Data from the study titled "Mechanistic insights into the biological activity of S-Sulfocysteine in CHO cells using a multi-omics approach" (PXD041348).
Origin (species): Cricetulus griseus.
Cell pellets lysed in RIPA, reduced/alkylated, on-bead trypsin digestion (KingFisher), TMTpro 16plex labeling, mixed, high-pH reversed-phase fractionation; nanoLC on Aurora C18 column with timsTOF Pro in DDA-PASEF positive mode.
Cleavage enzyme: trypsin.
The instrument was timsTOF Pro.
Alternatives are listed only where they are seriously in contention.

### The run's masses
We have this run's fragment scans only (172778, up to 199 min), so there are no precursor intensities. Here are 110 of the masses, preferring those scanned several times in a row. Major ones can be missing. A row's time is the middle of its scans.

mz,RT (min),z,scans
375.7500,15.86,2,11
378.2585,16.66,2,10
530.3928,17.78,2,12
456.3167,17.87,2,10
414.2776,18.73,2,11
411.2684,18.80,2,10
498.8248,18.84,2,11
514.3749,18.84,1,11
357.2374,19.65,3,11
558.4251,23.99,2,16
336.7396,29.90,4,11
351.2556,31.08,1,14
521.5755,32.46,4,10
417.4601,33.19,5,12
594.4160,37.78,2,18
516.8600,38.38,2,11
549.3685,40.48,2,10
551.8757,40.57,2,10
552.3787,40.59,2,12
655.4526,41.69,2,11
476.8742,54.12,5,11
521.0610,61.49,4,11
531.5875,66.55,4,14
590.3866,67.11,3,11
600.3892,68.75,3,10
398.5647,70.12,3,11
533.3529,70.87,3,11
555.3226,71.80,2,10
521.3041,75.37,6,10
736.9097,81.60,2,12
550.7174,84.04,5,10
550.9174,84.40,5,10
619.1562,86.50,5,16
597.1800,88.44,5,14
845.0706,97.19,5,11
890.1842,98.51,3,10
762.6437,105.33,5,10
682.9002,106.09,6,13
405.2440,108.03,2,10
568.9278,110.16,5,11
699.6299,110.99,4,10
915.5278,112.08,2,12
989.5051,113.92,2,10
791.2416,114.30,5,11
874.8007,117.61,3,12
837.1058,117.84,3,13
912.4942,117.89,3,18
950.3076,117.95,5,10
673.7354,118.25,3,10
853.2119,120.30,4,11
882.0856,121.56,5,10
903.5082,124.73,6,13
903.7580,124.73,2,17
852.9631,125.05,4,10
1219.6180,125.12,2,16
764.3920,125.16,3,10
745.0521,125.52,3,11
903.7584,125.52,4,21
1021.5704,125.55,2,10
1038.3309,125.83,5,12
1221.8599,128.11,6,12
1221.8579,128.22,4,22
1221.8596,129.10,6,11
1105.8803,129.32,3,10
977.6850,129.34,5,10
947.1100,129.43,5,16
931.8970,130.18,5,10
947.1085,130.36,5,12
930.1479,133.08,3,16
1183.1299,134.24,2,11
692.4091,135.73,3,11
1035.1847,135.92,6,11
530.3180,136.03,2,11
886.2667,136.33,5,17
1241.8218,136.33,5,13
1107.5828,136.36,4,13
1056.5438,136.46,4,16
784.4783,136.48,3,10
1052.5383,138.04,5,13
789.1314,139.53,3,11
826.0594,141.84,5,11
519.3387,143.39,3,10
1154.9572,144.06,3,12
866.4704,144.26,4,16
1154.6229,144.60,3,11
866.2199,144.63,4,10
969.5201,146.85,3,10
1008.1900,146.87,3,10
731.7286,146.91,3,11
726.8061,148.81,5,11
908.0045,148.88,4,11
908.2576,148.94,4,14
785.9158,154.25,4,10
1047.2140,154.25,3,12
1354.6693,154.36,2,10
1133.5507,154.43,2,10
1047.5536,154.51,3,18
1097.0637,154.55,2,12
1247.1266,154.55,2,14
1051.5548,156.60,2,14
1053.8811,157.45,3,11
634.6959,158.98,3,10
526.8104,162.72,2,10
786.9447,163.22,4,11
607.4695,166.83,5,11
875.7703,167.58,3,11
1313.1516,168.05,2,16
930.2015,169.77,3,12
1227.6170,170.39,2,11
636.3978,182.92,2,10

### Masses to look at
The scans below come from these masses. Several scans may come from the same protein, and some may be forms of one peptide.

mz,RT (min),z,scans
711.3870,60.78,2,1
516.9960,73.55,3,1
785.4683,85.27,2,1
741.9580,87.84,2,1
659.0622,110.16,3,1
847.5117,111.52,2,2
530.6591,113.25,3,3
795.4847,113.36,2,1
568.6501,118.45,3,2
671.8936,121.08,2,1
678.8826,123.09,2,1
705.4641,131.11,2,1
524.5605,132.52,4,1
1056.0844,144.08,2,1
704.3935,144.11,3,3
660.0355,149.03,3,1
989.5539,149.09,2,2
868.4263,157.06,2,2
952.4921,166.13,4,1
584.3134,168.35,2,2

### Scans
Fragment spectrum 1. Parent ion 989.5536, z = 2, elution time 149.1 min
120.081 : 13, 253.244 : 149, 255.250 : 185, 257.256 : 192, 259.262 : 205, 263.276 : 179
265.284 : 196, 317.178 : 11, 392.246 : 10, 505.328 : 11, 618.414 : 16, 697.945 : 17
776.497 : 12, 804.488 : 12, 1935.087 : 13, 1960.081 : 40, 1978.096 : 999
Fragment ions: 1978.096 -> parent, 618.414 -> b_3, 120.081 -> imm. F, 804.488 -> b_4, 776.497 -> a_4, 505.328 -> b_2, 392.246 -> b_1
Assignment: [+304.2071]-SLLWTETFMNK[+304.2071], probability 0.90

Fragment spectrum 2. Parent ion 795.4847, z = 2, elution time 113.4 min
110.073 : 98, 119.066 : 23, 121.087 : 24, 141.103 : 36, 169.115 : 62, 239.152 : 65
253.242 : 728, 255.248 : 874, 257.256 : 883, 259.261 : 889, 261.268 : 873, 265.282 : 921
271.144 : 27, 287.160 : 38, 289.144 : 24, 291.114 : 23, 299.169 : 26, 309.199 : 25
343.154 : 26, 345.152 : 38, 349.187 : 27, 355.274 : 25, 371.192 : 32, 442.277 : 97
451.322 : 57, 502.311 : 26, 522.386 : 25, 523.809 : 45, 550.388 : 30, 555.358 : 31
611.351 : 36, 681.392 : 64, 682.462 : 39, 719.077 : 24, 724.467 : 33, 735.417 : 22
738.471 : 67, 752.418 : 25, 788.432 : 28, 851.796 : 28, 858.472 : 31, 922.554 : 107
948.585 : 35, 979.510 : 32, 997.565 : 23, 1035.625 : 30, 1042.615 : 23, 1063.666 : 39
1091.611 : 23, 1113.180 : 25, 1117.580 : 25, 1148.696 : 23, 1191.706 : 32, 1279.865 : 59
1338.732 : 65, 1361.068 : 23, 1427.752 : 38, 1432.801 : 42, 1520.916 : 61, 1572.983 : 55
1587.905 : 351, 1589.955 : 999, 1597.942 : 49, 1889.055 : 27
Fragment ions: 110.073 -> imm. H, 442.277 -> b_1, 451.322 -> y_1, 555.358 -> b_2, 1035.625 -> y_6, 1148.696 -> y_7
Assignment: [+304.2071]-HLIWDLGK[+304.2071], probability 0.85

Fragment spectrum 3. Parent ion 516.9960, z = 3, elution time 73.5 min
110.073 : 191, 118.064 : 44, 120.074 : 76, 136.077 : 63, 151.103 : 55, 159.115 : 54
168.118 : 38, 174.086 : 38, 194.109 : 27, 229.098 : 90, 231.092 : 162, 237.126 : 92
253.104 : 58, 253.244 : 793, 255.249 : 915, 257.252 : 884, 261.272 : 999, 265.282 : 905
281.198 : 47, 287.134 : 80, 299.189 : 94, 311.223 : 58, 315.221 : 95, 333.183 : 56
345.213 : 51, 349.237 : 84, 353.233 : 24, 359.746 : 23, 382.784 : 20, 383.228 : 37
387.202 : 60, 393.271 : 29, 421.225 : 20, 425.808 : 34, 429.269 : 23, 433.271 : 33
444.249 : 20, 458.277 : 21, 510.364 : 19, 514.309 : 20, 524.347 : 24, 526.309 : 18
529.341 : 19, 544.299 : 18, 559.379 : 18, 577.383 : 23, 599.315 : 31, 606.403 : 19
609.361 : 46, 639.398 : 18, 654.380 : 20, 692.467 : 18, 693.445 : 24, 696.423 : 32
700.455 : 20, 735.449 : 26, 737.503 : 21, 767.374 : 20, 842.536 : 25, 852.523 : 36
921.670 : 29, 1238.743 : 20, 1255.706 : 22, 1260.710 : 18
Fragment ions: nothing assigned
Assignment: no confident match

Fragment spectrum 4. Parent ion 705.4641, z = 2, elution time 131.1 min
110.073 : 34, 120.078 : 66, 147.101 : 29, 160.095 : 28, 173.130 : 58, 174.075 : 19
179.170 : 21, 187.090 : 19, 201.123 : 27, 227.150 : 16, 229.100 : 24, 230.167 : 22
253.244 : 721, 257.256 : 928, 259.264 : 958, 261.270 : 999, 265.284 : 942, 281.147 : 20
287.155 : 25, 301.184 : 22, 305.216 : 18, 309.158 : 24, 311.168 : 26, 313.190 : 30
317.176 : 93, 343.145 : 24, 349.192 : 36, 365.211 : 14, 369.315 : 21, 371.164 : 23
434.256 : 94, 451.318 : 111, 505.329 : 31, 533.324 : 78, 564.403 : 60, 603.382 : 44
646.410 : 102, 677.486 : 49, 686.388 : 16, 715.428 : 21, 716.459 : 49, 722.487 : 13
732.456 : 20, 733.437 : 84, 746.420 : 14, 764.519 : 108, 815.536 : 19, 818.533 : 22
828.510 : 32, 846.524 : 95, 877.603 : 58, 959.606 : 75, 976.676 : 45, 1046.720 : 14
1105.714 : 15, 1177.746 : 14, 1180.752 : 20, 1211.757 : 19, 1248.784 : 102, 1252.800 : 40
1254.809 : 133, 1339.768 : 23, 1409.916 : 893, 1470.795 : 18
Fragment ions: 1409.916 -> parent, 451.318 -> y_1, 764.519 -> y_4, 646.410 -> b_3, 846.524 -> b_5, 434.256 -> b_1, 733.437 -> b_4, 533.324 -> b_2, 959.606 -> b_6, 564.403 -> y_2, 877.603 -> y_5, 677.486 -> y_3, 976.676 -> y_6, 828.510 -> b_5-H2O, 505.329 -> a_2, 818.533 -> a_5, 715.428 -> b_4-H2O, 305.216 -> cleaved tag
Assignment: [+304.2071]-EVLSLLK[+304.2071], probability 0.85

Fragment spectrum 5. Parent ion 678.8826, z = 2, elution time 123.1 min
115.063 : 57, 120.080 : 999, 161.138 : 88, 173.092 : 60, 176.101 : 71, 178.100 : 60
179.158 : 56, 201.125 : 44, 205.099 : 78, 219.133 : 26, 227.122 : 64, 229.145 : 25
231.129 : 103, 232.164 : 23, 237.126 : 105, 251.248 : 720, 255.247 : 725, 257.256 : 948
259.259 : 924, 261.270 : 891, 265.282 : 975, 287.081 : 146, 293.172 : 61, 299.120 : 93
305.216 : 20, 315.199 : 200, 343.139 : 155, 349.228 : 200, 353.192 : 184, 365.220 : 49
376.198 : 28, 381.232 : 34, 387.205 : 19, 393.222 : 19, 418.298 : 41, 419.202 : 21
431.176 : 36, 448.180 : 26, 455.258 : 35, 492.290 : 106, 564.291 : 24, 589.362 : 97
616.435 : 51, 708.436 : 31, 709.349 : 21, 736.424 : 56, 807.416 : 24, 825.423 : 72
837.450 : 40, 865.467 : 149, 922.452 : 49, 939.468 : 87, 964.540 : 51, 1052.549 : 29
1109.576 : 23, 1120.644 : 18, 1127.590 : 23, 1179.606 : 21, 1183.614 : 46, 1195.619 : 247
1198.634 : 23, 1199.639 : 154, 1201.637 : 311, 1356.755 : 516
Fragment ions: 120.080 -> imm. F, 1356.755 -> parent, 865.467 -> b_5, 492.290 -> y_4, 589.362 -> b_3, 939.468 -> y_8, 825.423 -> y_7, 736.424 -> b_4, 964.540 -> b_6, 922.452 -> y_8-NH3, 418.298 -> b_1, 708.436 -> a_4, 376.198 -> y_3-NH3, 807.416 -> y_7-H2O, 305.216 -> cleaved tag, 393.222 -> y_3
Assignment: [+304.2071]-LNGFEVFAR, probability 0.99

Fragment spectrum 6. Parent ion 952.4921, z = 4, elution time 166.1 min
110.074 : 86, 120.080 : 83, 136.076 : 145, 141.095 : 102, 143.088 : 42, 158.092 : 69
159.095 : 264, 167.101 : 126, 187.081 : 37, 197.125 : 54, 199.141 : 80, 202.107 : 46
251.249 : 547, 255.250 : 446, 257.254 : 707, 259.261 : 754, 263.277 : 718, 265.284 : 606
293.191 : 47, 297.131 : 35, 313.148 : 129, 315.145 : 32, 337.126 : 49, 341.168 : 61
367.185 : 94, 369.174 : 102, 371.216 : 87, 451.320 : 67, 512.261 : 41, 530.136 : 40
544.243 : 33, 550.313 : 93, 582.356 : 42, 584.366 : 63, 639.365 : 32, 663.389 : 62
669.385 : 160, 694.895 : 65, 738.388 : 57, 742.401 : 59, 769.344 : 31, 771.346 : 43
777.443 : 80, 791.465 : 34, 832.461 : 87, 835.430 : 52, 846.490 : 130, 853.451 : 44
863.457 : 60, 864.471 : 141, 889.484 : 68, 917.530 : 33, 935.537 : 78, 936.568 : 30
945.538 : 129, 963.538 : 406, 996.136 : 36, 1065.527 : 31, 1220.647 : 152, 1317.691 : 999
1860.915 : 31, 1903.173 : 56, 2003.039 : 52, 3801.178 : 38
Fragment ions: 1317.691 -> y_9, 963.538 -> b_7, 669.385 -> y_3, 1220.647 -> y_8, 136.076 -> imm. Y, 864.471 -> b_6, 945.538 -> b_7-H2O, 313.148 -> internal PSQ, 550.313 -> b_3, 832.461 -> y_4, 120.080 -> imm. F, 777.443 -> b_5, 889.484 -> y_5, 451.320 -> y_1, 663.389 -> b_4, 582.356 -> y_2
Assignment: [+304.2071]-STGLNSVPSQILEGQWAAQSMPPSFGYSMK[+304.2071], probability 0.90

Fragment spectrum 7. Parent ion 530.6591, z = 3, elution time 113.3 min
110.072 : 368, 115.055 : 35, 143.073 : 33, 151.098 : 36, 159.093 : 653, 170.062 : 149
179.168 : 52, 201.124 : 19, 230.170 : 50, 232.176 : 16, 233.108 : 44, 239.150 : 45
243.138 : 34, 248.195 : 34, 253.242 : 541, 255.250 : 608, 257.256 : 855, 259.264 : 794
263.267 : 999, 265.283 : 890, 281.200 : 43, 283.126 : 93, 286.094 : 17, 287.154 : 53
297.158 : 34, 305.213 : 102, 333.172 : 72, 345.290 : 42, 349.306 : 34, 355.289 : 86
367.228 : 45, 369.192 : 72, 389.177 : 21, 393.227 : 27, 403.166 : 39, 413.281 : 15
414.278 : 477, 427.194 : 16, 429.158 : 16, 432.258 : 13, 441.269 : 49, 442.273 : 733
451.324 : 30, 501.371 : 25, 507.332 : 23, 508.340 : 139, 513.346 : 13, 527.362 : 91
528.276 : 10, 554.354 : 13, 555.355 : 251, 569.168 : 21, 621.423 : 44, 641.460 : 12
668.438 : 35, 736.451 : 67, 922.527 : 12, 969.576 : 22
Same neutral mass as scan 2, at another charge and at about the same time. The peaks in common include scan 2's b_1, b_2 and y_1.
Fragment ions: 442.273 -> b_1, 159.093 -> imm. W, 414.278 -> a_1, 110.072 -> imm. H, 555.355 -> b_2, 508.340 -> y_2, 305.213 -> cleaved tag, 527.362 -> a_2, 736.451 -> y_4, 621.423 -> y_3, 668.438 -> b_3, 451.324 -> y_1, 922.527 -> y_5, 528.276 -> internal LIWD
Assignment: [+304.2071]-HLIWDLGK[+304.2071], probability 0.99

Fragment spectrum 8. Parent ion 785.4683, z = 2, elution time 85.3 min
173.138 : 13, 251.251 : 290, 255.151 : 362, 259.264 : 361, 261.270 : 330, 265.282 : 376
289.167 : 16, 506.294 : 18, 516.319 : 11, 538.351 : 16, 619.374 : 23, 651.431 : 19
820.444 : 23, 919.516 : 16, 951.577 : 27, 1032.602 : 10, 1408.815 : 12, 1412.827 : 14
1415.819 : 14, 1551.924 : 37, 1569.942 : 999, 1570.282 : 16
Fragment ions: 1569.942 -> parent, 951.577 -> y_7, 619.374 -> b_3, 820.444 -> b_6, 651.431 -> y_3, 506.294 -> b_2, 538.351 -> y_2, 919.516 -> b_7, 1032.602 -> b_8
Assignment: [+304.2071]-SNLGGSVISK[+304.2071], probability 0.80

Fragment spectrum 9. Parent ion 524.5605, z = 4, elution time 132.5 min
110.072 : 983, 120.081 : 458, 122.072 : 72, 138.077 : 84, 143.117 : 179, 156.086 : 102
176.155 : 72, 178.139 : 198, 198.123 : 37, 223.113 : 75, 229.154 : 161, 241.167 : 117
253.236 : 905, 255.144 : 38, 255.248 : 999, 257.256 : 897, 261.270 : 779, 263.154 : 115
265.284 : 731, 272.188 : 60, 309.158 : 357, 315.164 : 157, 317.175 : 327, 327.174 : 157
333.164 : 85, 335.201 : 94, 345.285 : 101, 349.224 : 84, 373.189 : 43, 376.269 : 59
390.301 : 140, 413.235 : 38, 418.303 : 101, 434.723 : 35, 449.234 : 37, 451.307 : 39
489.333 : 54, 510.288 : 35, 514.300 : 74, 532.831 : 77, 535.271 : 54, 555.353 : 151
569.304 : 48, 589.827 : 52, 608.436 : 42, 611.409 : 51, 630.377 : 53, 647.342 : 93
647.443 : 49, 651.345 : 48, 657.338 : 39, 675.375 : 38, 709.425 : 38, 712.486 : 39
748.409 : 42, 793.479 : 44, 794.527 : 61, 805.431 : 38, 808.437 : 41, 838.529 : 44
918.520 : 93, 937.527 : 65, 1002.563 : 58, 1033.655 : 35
Fragment ions: 110.072 -> imm. H, 317.175 -> y_5-H2O^2+, 555.353 -> b_2, 390.301 -> a_1, 418.303 -> b_1, 918.520 -> y_8, 532.831 -> b_7^2+, 514.300 -> y_4, 651.345 -> y_5, 748.409 -> y_6, 709.425 -> b_4, 805.431 -> y_7, 255.144 -> y_2-NH3, 510.288 -> internal PGLLE
Assignment: [+304.2071]-LHPGLLELLGPHLEPR, probability 0.99

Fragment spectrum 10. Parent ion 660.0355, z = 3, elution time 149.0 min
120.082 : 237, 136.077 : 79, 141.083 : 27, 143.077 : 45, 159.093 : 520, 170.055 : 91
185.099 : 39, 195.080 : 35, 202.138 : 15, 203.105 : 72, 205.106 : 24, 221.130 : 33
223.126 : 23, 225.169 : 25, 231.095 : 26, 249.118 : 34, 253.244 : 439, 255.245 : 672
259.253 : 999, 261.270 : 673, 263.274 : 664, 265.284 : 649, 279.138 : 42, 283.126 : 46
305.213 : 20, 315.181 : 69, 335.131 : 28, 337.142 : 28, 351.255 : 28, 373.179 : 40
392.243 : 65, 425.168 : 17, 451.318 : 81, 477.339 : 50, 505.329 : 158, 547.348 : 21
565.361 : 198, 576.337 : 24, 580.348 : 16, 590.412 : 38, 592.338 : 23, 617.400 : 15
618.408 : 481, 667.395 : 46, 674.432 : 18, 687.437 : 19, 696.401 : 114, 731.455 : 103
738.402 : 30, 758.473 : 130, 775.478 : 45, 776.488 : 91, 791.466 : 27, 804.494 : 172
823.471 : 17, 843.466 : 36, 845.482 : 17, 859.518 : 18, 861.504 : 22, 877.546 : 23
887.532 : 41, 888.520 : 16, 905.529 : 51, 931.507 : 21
Same neutral mass as scan 1, at another charge and at about the same time. Recurring here: that scan's b_1, b_2, b_3 and b_4.
Fragment ions: 159.093 -> imm. W, 618.408 -> b_3, 120.082 -> imm. F, 565.361 -> y_2, 804.494 -> b_4, 505.329 -> b_2, 696.401 -> y_3, 451.318 -> y_1, 392.243 -> b_1, 905.529 -> b_5, 477.339 -> a_2, 887.532 -> b_5-H2O, 590.412 -> a_3, 843.466 -> y_4, 877.546 -> a_5, 547.348 -> y_2-H2O, 305.213 -> cleaved tag
Assignment: [+304.2071]-SLLWTETFMNK[+304.2071], probability 0.99

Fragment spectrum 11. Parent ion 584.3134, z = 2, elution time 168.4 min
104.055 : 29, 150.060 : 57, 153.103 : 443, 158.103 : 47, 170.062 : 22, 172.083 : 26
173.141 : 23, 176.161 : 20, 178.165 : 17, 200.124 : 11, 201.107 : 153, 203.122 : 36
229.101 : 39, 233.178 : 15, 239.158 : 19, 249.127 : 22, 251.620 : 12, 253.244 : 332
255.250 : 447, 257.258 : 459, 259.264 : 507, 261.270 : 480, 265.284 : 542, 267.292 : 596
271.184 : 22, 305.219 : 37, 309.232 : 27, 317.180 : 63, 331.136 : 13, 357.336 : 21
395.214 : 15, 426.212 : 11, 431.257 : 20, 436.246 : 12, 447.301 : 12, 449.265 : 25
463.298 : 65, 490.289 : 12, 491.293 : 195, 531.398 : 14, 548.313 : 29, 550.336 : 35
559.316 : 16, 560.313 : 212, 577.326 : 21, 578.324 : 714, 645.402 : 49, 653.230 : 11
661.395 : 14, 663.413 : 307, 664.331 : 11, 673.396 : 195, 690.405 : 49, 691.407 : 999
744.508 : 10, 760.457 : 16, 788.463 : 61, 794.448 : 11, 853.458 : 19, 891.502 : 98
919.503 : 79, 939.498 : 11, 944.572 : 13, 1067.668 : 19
Fragment ions: 691.407 -> b_3, 578.324 -> b_2, 663.413 -> a_3, 560.313 -> b_2-H2O, 673.396 -> b_3-H2O, 491.293 -> b_1, 891.502 -> a_5, 919.503 -> b_5, 463.298 -> a_1, 788.463 -> b_4, 150.060 -> y_1, 550.336 -> a_2, 104.055 -> imm. M, 249.127 -> y_2
Assignment: [+304.2071]-WSLPMVM, probability 0.98

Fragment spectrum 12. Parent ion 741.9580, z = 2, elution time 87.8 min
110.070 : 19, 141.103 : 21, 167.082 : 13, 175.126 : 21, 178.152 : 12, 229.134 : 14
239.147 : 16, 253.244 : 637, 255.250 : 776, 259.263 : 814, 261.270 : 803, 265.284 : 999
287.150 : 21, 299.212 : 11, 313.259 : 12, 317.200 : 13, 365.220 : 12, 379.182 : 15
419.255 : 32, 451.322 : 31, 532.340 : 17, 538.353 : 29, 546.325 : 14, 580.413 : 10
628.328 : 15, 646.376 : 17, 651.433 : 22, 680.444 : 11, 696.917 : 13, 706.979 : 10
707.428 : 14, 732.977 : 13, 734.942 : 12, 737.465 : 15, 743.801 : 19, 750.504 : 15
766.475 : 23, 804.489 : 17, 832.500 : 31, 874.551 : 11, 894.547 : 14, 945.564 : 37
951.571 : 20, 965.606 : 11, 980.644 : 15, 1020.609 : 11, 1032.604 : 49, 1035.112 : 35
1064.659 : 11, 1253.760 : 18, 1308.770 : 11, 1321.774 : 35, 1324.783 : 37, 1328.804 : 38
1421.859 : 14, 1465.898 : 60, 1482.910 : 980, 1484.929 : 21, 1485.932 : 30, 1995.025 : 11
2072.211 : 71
Fragment ions: 1482.910 -> parent, 1032.604 -> b_8, 945.564 -> b_7, 419.255 -> b_1, 832.500 -> b_6, 451.322 -> y_1, 538.353 -> y_2, 651.433 -> y_3, 951.571 -> y_7, 804.489 -> a_6, 646.376 -> b_4, 532.340 -> b_2, 750.504 -> y_4, 894.547 -> y_6, 1064.659 -> y_8
Assignment: [+304.2071]-NLGGSVISK[+304.2071], probability 0.90

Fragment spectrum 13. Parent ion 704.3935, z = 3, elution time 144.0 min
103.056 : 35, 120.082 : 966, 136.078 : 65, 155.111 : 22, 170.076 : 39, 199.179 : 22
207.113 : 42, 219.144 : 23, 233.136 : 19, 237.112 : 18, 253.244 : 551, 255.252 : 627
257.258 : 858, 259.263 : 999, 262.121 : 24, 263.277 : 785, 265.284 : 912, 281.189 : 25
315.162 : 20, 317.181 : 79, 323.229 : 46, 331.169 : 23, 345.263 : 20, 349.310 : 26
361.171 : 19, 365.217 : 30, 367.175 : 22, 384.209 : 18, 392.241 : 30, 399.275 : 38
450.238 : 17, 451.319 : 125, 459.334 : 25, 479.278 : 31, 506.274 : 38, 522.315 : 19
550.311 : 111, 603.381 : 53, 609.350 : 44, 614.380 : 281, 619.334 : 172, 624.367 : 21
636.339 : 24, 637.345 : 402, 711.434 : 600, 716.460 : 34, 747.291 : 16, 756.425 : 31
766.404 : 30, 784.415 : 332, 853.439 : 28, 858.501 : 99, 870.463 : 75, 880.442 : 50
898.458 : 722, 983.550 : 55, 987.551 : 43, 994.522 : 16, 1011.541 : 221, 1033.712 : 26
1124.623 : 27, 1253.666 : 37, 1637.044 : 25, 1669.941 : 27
Fragment ions: 120.082 -> imm. F, 898.458 -> b_6, 711.434 -> y_3, 637.345 -> b_4, 784.415 -> b_5, 614.380 -> y_2, 1011.541 -> b_7, 619.334 -> b_4-H2O, 451.319 -> y_1, 550.311 -> b_3, 858.501 -> y_4, 870.463 -> a_6, 983.550 -> a_7, 880.442 -> b_6-H2O, 609.350 -> a_4, 987.551 -> y_5, 1253.666 -> b_9, 479.278 -> b_2, 766.404 -> b_5-H2O, 392.241 -> b_1, 1124.623 -> b_8, 522.315 -> a_3, 994.522 -> b_7-NH3
Assignment: [+304.2071]-SSASFNIIEFPYK[+304.2071], probability 0.99

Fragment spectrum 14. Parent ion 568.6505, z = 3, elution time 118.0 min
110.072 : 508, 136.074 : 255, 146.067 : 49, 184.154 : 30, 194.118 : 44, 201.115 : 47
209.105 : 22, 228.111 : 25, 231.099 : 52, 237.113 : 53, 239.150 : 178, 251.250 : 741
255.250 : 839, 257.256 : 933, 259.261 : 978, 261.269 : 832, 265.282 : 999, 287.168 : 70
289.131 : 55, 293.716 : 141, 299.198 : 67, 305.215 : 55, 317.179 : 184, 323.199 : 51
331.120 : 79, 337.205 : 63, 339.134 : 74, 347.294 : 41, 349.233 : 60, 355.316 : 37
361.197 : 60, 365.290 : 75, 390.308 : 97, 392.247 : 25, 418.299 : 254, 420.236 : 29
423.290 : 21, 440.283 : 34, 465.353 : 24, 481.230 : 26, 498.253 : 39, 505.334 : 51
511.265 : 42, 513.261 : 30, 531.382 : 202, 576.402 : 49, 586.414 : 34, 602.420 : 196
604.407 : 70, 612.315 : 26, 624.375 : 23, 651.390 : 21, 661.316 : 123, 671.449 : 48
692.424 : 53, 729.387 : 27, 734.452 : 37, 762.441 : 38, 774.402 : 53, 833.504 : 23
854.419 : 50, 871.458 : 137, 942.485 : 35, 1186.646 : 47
Fragment ions: 110.072 -> imm. H, 136.074 -> imm. Y, 418.299 -> b_1, 531.382 -> b_2, 602.420 -> b_3, 871.458 -> y_6, 661.316 -> y_4, 390.308 -> a_1, 361.197 -> y_2, 305.215 -> cleaved tag, 774.402 -> y_5, 854.419 -> y_6-NH3, 511.265 -> internal PLYH, 498.253 -> y_3, 762.441 -> b_4, 734.452 -> a_4, 942.485 -> y_7, 481.230 -> y_3-NH3, 833.504 -> b_5
Assignment: [+304.2071]-ILAC[+57.0215]APLYHWR, probability 0.99

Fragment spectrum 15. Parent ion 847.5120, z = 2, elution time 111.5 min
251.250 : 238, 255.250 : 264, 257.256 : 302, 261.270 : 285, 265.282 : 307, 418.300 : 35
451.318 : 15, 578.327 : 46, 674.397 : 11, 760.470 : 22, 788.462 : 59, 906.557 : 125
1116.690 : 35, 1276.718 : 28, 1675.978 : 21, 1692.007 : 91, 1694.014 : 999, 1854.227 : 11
Fragment ions: 1694.014 -> parent, 906.557 -> y_6, 788.462 -> b_4, 578.327 -> b_2, 1116.690 -> y_8, 418.300 -> b_1, 1276.718 -> y_9, 760.470 -> a_4, 451.318 -> y_1
Assignment: [+304.2071]-IC[+57.0215]PLPGTSLK[+304.2071], probability 0.90

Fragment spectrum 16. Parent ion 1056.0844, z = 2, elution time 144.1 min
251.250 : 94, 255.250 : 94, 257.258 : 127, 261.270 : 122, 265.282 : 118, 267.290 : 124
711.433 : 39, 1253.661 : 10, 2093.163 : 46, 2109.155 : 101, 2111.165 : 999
Fragment ions: 2111.165 -> parent, 711.433 -> y_3, 1253.661 -> b_9
Assignment: [+304.2071]-SSASFNIIEFPYK[+304.2071], probability 0.60

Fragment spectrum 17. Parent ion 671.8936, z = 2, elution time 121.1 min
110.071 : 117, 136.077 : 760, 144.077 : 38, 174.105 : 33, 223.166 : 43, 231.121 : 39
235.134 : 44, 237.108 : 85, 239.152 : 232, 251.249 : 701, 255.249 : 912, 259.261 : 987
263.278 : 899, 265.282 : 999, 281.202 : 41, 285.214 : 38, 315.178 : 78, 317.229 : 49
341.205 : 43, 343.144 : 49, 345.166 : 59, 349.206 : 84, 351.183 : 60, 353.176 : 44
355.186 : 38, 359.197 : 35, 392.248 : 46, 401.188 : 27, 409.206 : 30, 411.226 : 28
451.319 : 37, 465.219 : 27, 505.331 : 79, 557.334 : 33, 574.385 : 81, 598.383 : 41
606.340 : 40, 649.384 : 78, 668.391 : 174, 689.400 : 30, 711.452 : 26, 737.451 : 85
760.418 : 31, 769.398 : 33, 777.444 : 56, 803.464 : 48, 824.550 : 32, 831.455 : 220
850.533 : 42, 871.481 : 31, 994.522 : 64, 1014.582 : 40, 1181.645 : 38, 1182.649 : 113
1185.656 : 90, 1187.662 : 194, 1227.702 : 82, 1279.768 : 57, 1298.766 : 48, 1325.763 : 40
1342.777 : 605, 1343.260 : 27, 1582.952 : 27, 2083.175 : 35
Fragment ions: 136.077 -> imm. Y, 1342.777 -> parent, 737.451 -> b_4, 574.385 -> b_3, 850.533 -> b_5, 606.340 -> y_5, 769.398 -> y_6
Assignment: [+304.2071]-GLVYIFNGR, probability 0.90

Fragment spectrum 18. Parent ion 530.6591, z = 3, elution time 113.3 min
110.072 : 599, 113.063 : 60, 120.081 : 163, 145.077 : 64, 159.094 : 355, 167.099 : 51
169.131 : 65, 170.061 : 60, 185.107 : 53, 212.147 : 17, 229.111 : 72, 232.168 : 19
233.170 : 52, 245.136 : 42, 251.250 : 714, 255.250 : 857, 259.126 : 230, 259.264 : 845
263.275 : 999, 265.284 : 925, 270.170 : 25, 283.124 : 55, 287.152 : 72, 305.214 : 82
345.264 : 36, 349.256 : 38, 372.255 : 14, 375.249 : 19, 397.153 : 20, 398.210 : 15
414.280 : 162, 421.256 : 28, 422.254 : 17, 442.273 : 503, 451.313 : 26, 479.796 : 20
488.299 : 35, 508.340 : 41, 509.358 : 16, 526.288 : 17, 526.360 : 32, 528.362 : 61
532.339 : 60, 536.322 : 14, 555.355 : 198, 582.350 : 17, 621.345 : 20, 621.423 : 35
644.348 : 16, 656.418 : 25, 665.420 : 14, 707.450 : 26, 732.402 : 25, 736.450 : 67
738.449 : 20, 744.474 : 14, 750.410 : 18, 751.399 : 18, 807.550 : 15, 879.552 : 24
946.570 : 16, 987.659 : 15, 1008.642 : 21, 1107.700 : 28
Same precursor as scan 7 and at about the same time. The peaks in common include that scan's b_1, b_2, y_2, y_3 and y_4.
Fragment ions: 110.072 -> imm. H, 442.273 -> b_1, 555.355 -> b_2, 414.280 -> a_1, 305.214 -> cleaved tag, 736.450 -> y_4, 508.340 -> y_2, 621.423 -> y_3
Assignment: [+304.2071]-HLIWDLGK[+304.2071], probability 0.99

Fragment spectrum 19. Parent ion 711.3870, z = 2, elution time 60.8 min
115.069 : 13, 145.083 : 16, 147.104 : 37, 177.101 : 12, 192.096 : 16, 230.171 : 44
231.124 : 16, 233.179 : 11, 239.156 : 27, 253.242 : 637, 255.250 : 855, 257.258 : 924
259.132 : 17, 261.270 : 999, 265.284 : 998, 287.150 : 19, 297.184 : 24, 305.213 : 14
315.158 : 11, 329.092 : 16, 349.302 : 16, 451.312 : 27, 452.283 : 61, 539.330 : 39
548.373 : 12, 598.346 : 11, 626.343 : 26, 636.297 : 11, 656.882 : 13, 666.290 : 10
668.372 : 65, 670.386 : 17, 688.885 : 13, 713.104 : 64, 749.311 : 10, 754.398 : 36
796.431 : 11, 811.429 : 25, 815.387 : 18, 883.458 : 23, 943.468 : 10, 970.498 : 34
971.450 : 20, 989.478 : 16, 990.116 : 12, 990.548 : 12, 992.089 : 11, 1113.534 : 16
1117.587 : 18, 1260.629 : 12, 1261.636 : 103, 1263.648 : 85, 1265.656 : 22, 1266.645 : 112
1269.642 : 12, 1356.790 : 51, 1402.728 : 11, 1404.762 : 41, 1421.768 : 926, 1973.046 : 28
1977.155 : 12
Fragment ions: 1421.768 -> parent, 668.372 -> y_3, 452.283 -> b_1, 754.398 -> b_4, 970.498 -> y_6, 451.312 -> y_1, 626.343 -> b_3, 811.429 -> b_5, 883.458 -> y_5, 971.450 -> b_6, 305.213 -> cleaved tag, 796.431 -> y_4, 598.346 -> a_3
Assignment: [+304.2071]-FSSQGC[+57.0215]K[+304.2071], probability 0.90

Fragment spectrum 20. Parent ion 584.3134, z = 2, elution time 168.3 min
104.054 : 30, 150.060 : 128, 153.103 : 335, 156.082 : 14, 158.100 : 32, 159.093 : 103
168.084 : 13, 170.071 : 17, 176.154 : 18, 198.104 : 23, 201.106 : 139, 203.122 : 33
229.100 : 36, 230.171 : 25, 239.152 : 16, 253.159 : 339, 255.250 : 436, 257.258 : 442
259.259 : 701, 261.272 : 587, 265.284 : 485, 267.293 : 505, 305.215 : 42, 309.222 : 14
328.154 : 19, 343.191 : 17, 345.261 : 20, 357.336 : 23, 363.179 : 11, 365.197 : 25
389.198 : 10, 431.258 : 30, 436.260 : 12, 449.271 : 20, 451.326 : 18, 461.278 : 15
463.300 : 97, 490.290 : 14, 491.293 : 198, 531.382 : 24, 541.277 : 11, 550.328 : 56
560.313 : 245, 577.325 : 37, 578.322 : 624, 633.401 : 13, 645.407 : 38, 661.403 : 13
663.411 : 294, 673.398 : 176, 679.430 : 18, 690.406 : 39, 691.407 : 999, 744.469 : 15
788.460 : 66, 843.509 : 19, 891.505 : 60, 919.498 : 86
Same precursor as scan 11 and at about the same time. Recurring here: that scan's b_1, b_2, b_3, b_4, b_5 and y_1.
Fragment ions: 691.407 -> b_3, 578.322 -> b_2, 663.411 -> a_3, 560.313 -> b_2-H2O, 491.293 -> b_1, 673.398 -> b_3-H2O, 150.060 -> y_1, 159.093 -> imm. W, 463.300 -> a_1, 919.498 -> b_5, 788.460 -> b_4, 891.505 -> a_5, 550.328 -> a_2, 305.215 -> cleaved tag, 104.054 -> imm. M
Assignment: [+304.2071]-WSLPMVM, probability 0.98

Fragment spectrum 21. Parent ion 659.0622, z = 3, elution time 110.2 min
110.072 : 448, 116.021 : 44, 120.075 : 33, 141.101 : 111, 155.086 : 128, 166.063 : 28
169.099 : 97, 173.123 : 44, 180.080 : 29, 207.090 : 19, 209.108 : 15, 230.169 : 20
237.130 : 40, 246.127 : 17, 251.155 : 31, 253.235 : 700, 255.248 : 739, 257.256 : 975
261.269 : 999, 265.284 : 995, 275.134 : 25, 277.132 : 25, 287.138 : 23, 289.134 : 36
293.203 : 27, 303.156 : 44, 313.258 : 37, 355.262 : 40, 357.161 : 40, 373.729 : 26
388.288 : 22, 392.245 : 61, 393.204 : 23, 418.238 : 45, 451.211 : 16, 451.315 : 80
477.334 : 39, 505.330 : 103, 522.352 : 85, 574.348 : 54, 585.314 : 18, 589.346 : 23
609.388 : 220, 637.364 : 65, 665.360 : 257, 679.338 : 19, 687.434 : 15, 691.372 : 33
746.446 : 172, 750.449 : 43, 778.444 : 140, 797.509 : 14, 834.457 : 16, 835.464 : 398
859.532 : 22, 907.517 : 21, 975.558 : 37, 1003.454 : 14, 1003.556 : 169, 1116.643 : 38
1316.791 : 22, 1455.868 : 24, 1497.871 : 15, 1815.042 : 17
Fragment ions: 110.072 -> imm. H, 835.464 -> b_5, 665.360 -> b_3, 609.388 -> y_3, 746.446 -> y_4, 1003.556 -> b_7, 778.444 -> b_4, 505.330 -> b_2, 522.352 -> y_2, 451.315 -> y_1, 637.364 -> a_3, 392.245 -> b_1, 750.449 -> a_4, 477.334 -> a_2, 1116.643 -> b_8, 975.558 -> a_7, 373.729 -> y_4^2+, 859.532 -> y_5
Assignment: [+304.2071]-SLC[+57.0215]LGPALIHSAK[+304.2071], probability 0.99

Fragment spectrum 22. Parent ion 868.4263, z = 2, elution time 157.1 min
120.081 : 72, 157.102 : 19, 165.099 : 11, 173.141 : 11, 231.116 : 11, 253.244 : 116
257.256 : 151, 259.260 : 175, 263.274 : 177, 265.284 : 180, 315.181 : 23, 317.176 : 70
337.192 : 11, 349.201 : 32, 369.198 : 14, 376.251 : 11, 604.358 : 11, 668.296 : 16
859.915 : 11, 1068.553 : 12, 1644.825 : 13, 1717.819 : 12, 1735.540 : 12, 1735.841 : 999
Fragment ions: 1735.841 -> parent, 120.081 -> imm. F, 668.296 -> y_4, 1068.553 -> b_7, 604.358 -> b_3, 859.915 -> parent-NH3^2+, 376.251 -> b_1
Assignment: [+304.2071]-ALDSFTEWFC[+57.0215]R, probability 0.90

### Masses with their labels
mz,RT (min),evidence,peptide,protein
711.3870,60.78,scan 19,[+304.2071]-FSSQGC[+57.0215]K[+304.2071],Tor3a
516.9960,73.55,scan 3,unlabelled,-
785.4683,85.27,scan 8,[+304.2071]-SNLGGSVISK[+304.2071] (uncertain),"Tor3a, if the peptide is right"
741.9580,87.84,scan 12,[+304.2071]-NLGGSVISK[+304.2071],Tor3a
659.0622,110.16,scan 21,[+304.2071]-SLC[+57.0215]LGPALIHSAK[+304.2071],SDHC
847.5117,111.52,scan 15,[+304.2071]-IC[+57.0215]PLPGTSLK[+304.2071],Itgav
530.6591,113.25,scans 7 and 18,[+304.2071]-HLIWDLGK[+304.2071],SDHC
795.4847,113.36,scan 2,[+304.2071]-HLIWDLGK[+304.2071],SDHC
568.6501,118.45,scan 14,[+304.2071]-ILAC[+57.0215]APLYHWR,Itgav
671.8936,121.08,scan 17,[+304.2071]-GLVYIFNGR,Itgav
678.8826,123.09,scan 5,[+304.2071]-LNGFEVFAR,Itgav
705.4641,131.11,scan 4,[+304.2071]-EVLSLLK[+304.2071],Tor3a
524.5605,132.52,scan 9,[+304.2071]-LHPGLLELLGPHLEPR,Tor3a
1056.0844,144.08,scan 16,[+304.2071]-SSASFNIIEFPYK[+304.2071] (uncertain),"Itgav, if the peptide is right"
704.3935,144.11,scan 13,[+304.2071]-SSASFNIIEFPYK[+304.2071],Itgav
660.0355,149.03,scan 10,[+304.2071]-SLLWTETFMNK[+304.2071],Itgav
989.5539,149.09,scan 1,[+304.2071]-SLLWTETFMNK[+304.2071],Itgav
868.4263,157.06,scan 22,[+304.2071]-ALDSFTEWFC[+57.0215]R,Tor3a
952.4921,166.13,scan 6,[+304.2071]-STGLNSVPSQILEGQWAAQSMPPSFGYSMK[+304.2071],Itgav
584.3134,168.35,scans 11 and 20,[+304.2071]-WSLPMVM,SDHC

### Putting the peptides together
- Scans 1, 5, 6, 10, 13, 14, 15 and 17: 7 peptides of Integrin alpha-V (Itgav, A0A9J7JSN3). These scans cover residues 135-145, 361-369, 401-439, 490-499, 926-936 and 947-959 of its 1043 residues. Scan 16 may belong here too.
- Scans 2, 7, 11, 18, 20 and 21: 3 peptides of Succinate dehydrogenase cytochrome b560 subunit, mitochondrial (SDHC, P70097). These scans cover residues 61-67, 105-117 and 134-141 of its 169 residues.
- Scans 4, 9, 12, 19 and 22: 5 peptides of Torsin-3A (Tor3a, A0A9J7G3X0). These scans cover residues 124-134, 268-283, 302-317 and 408-414 of its 425 residues. Scan 8 may belong here too.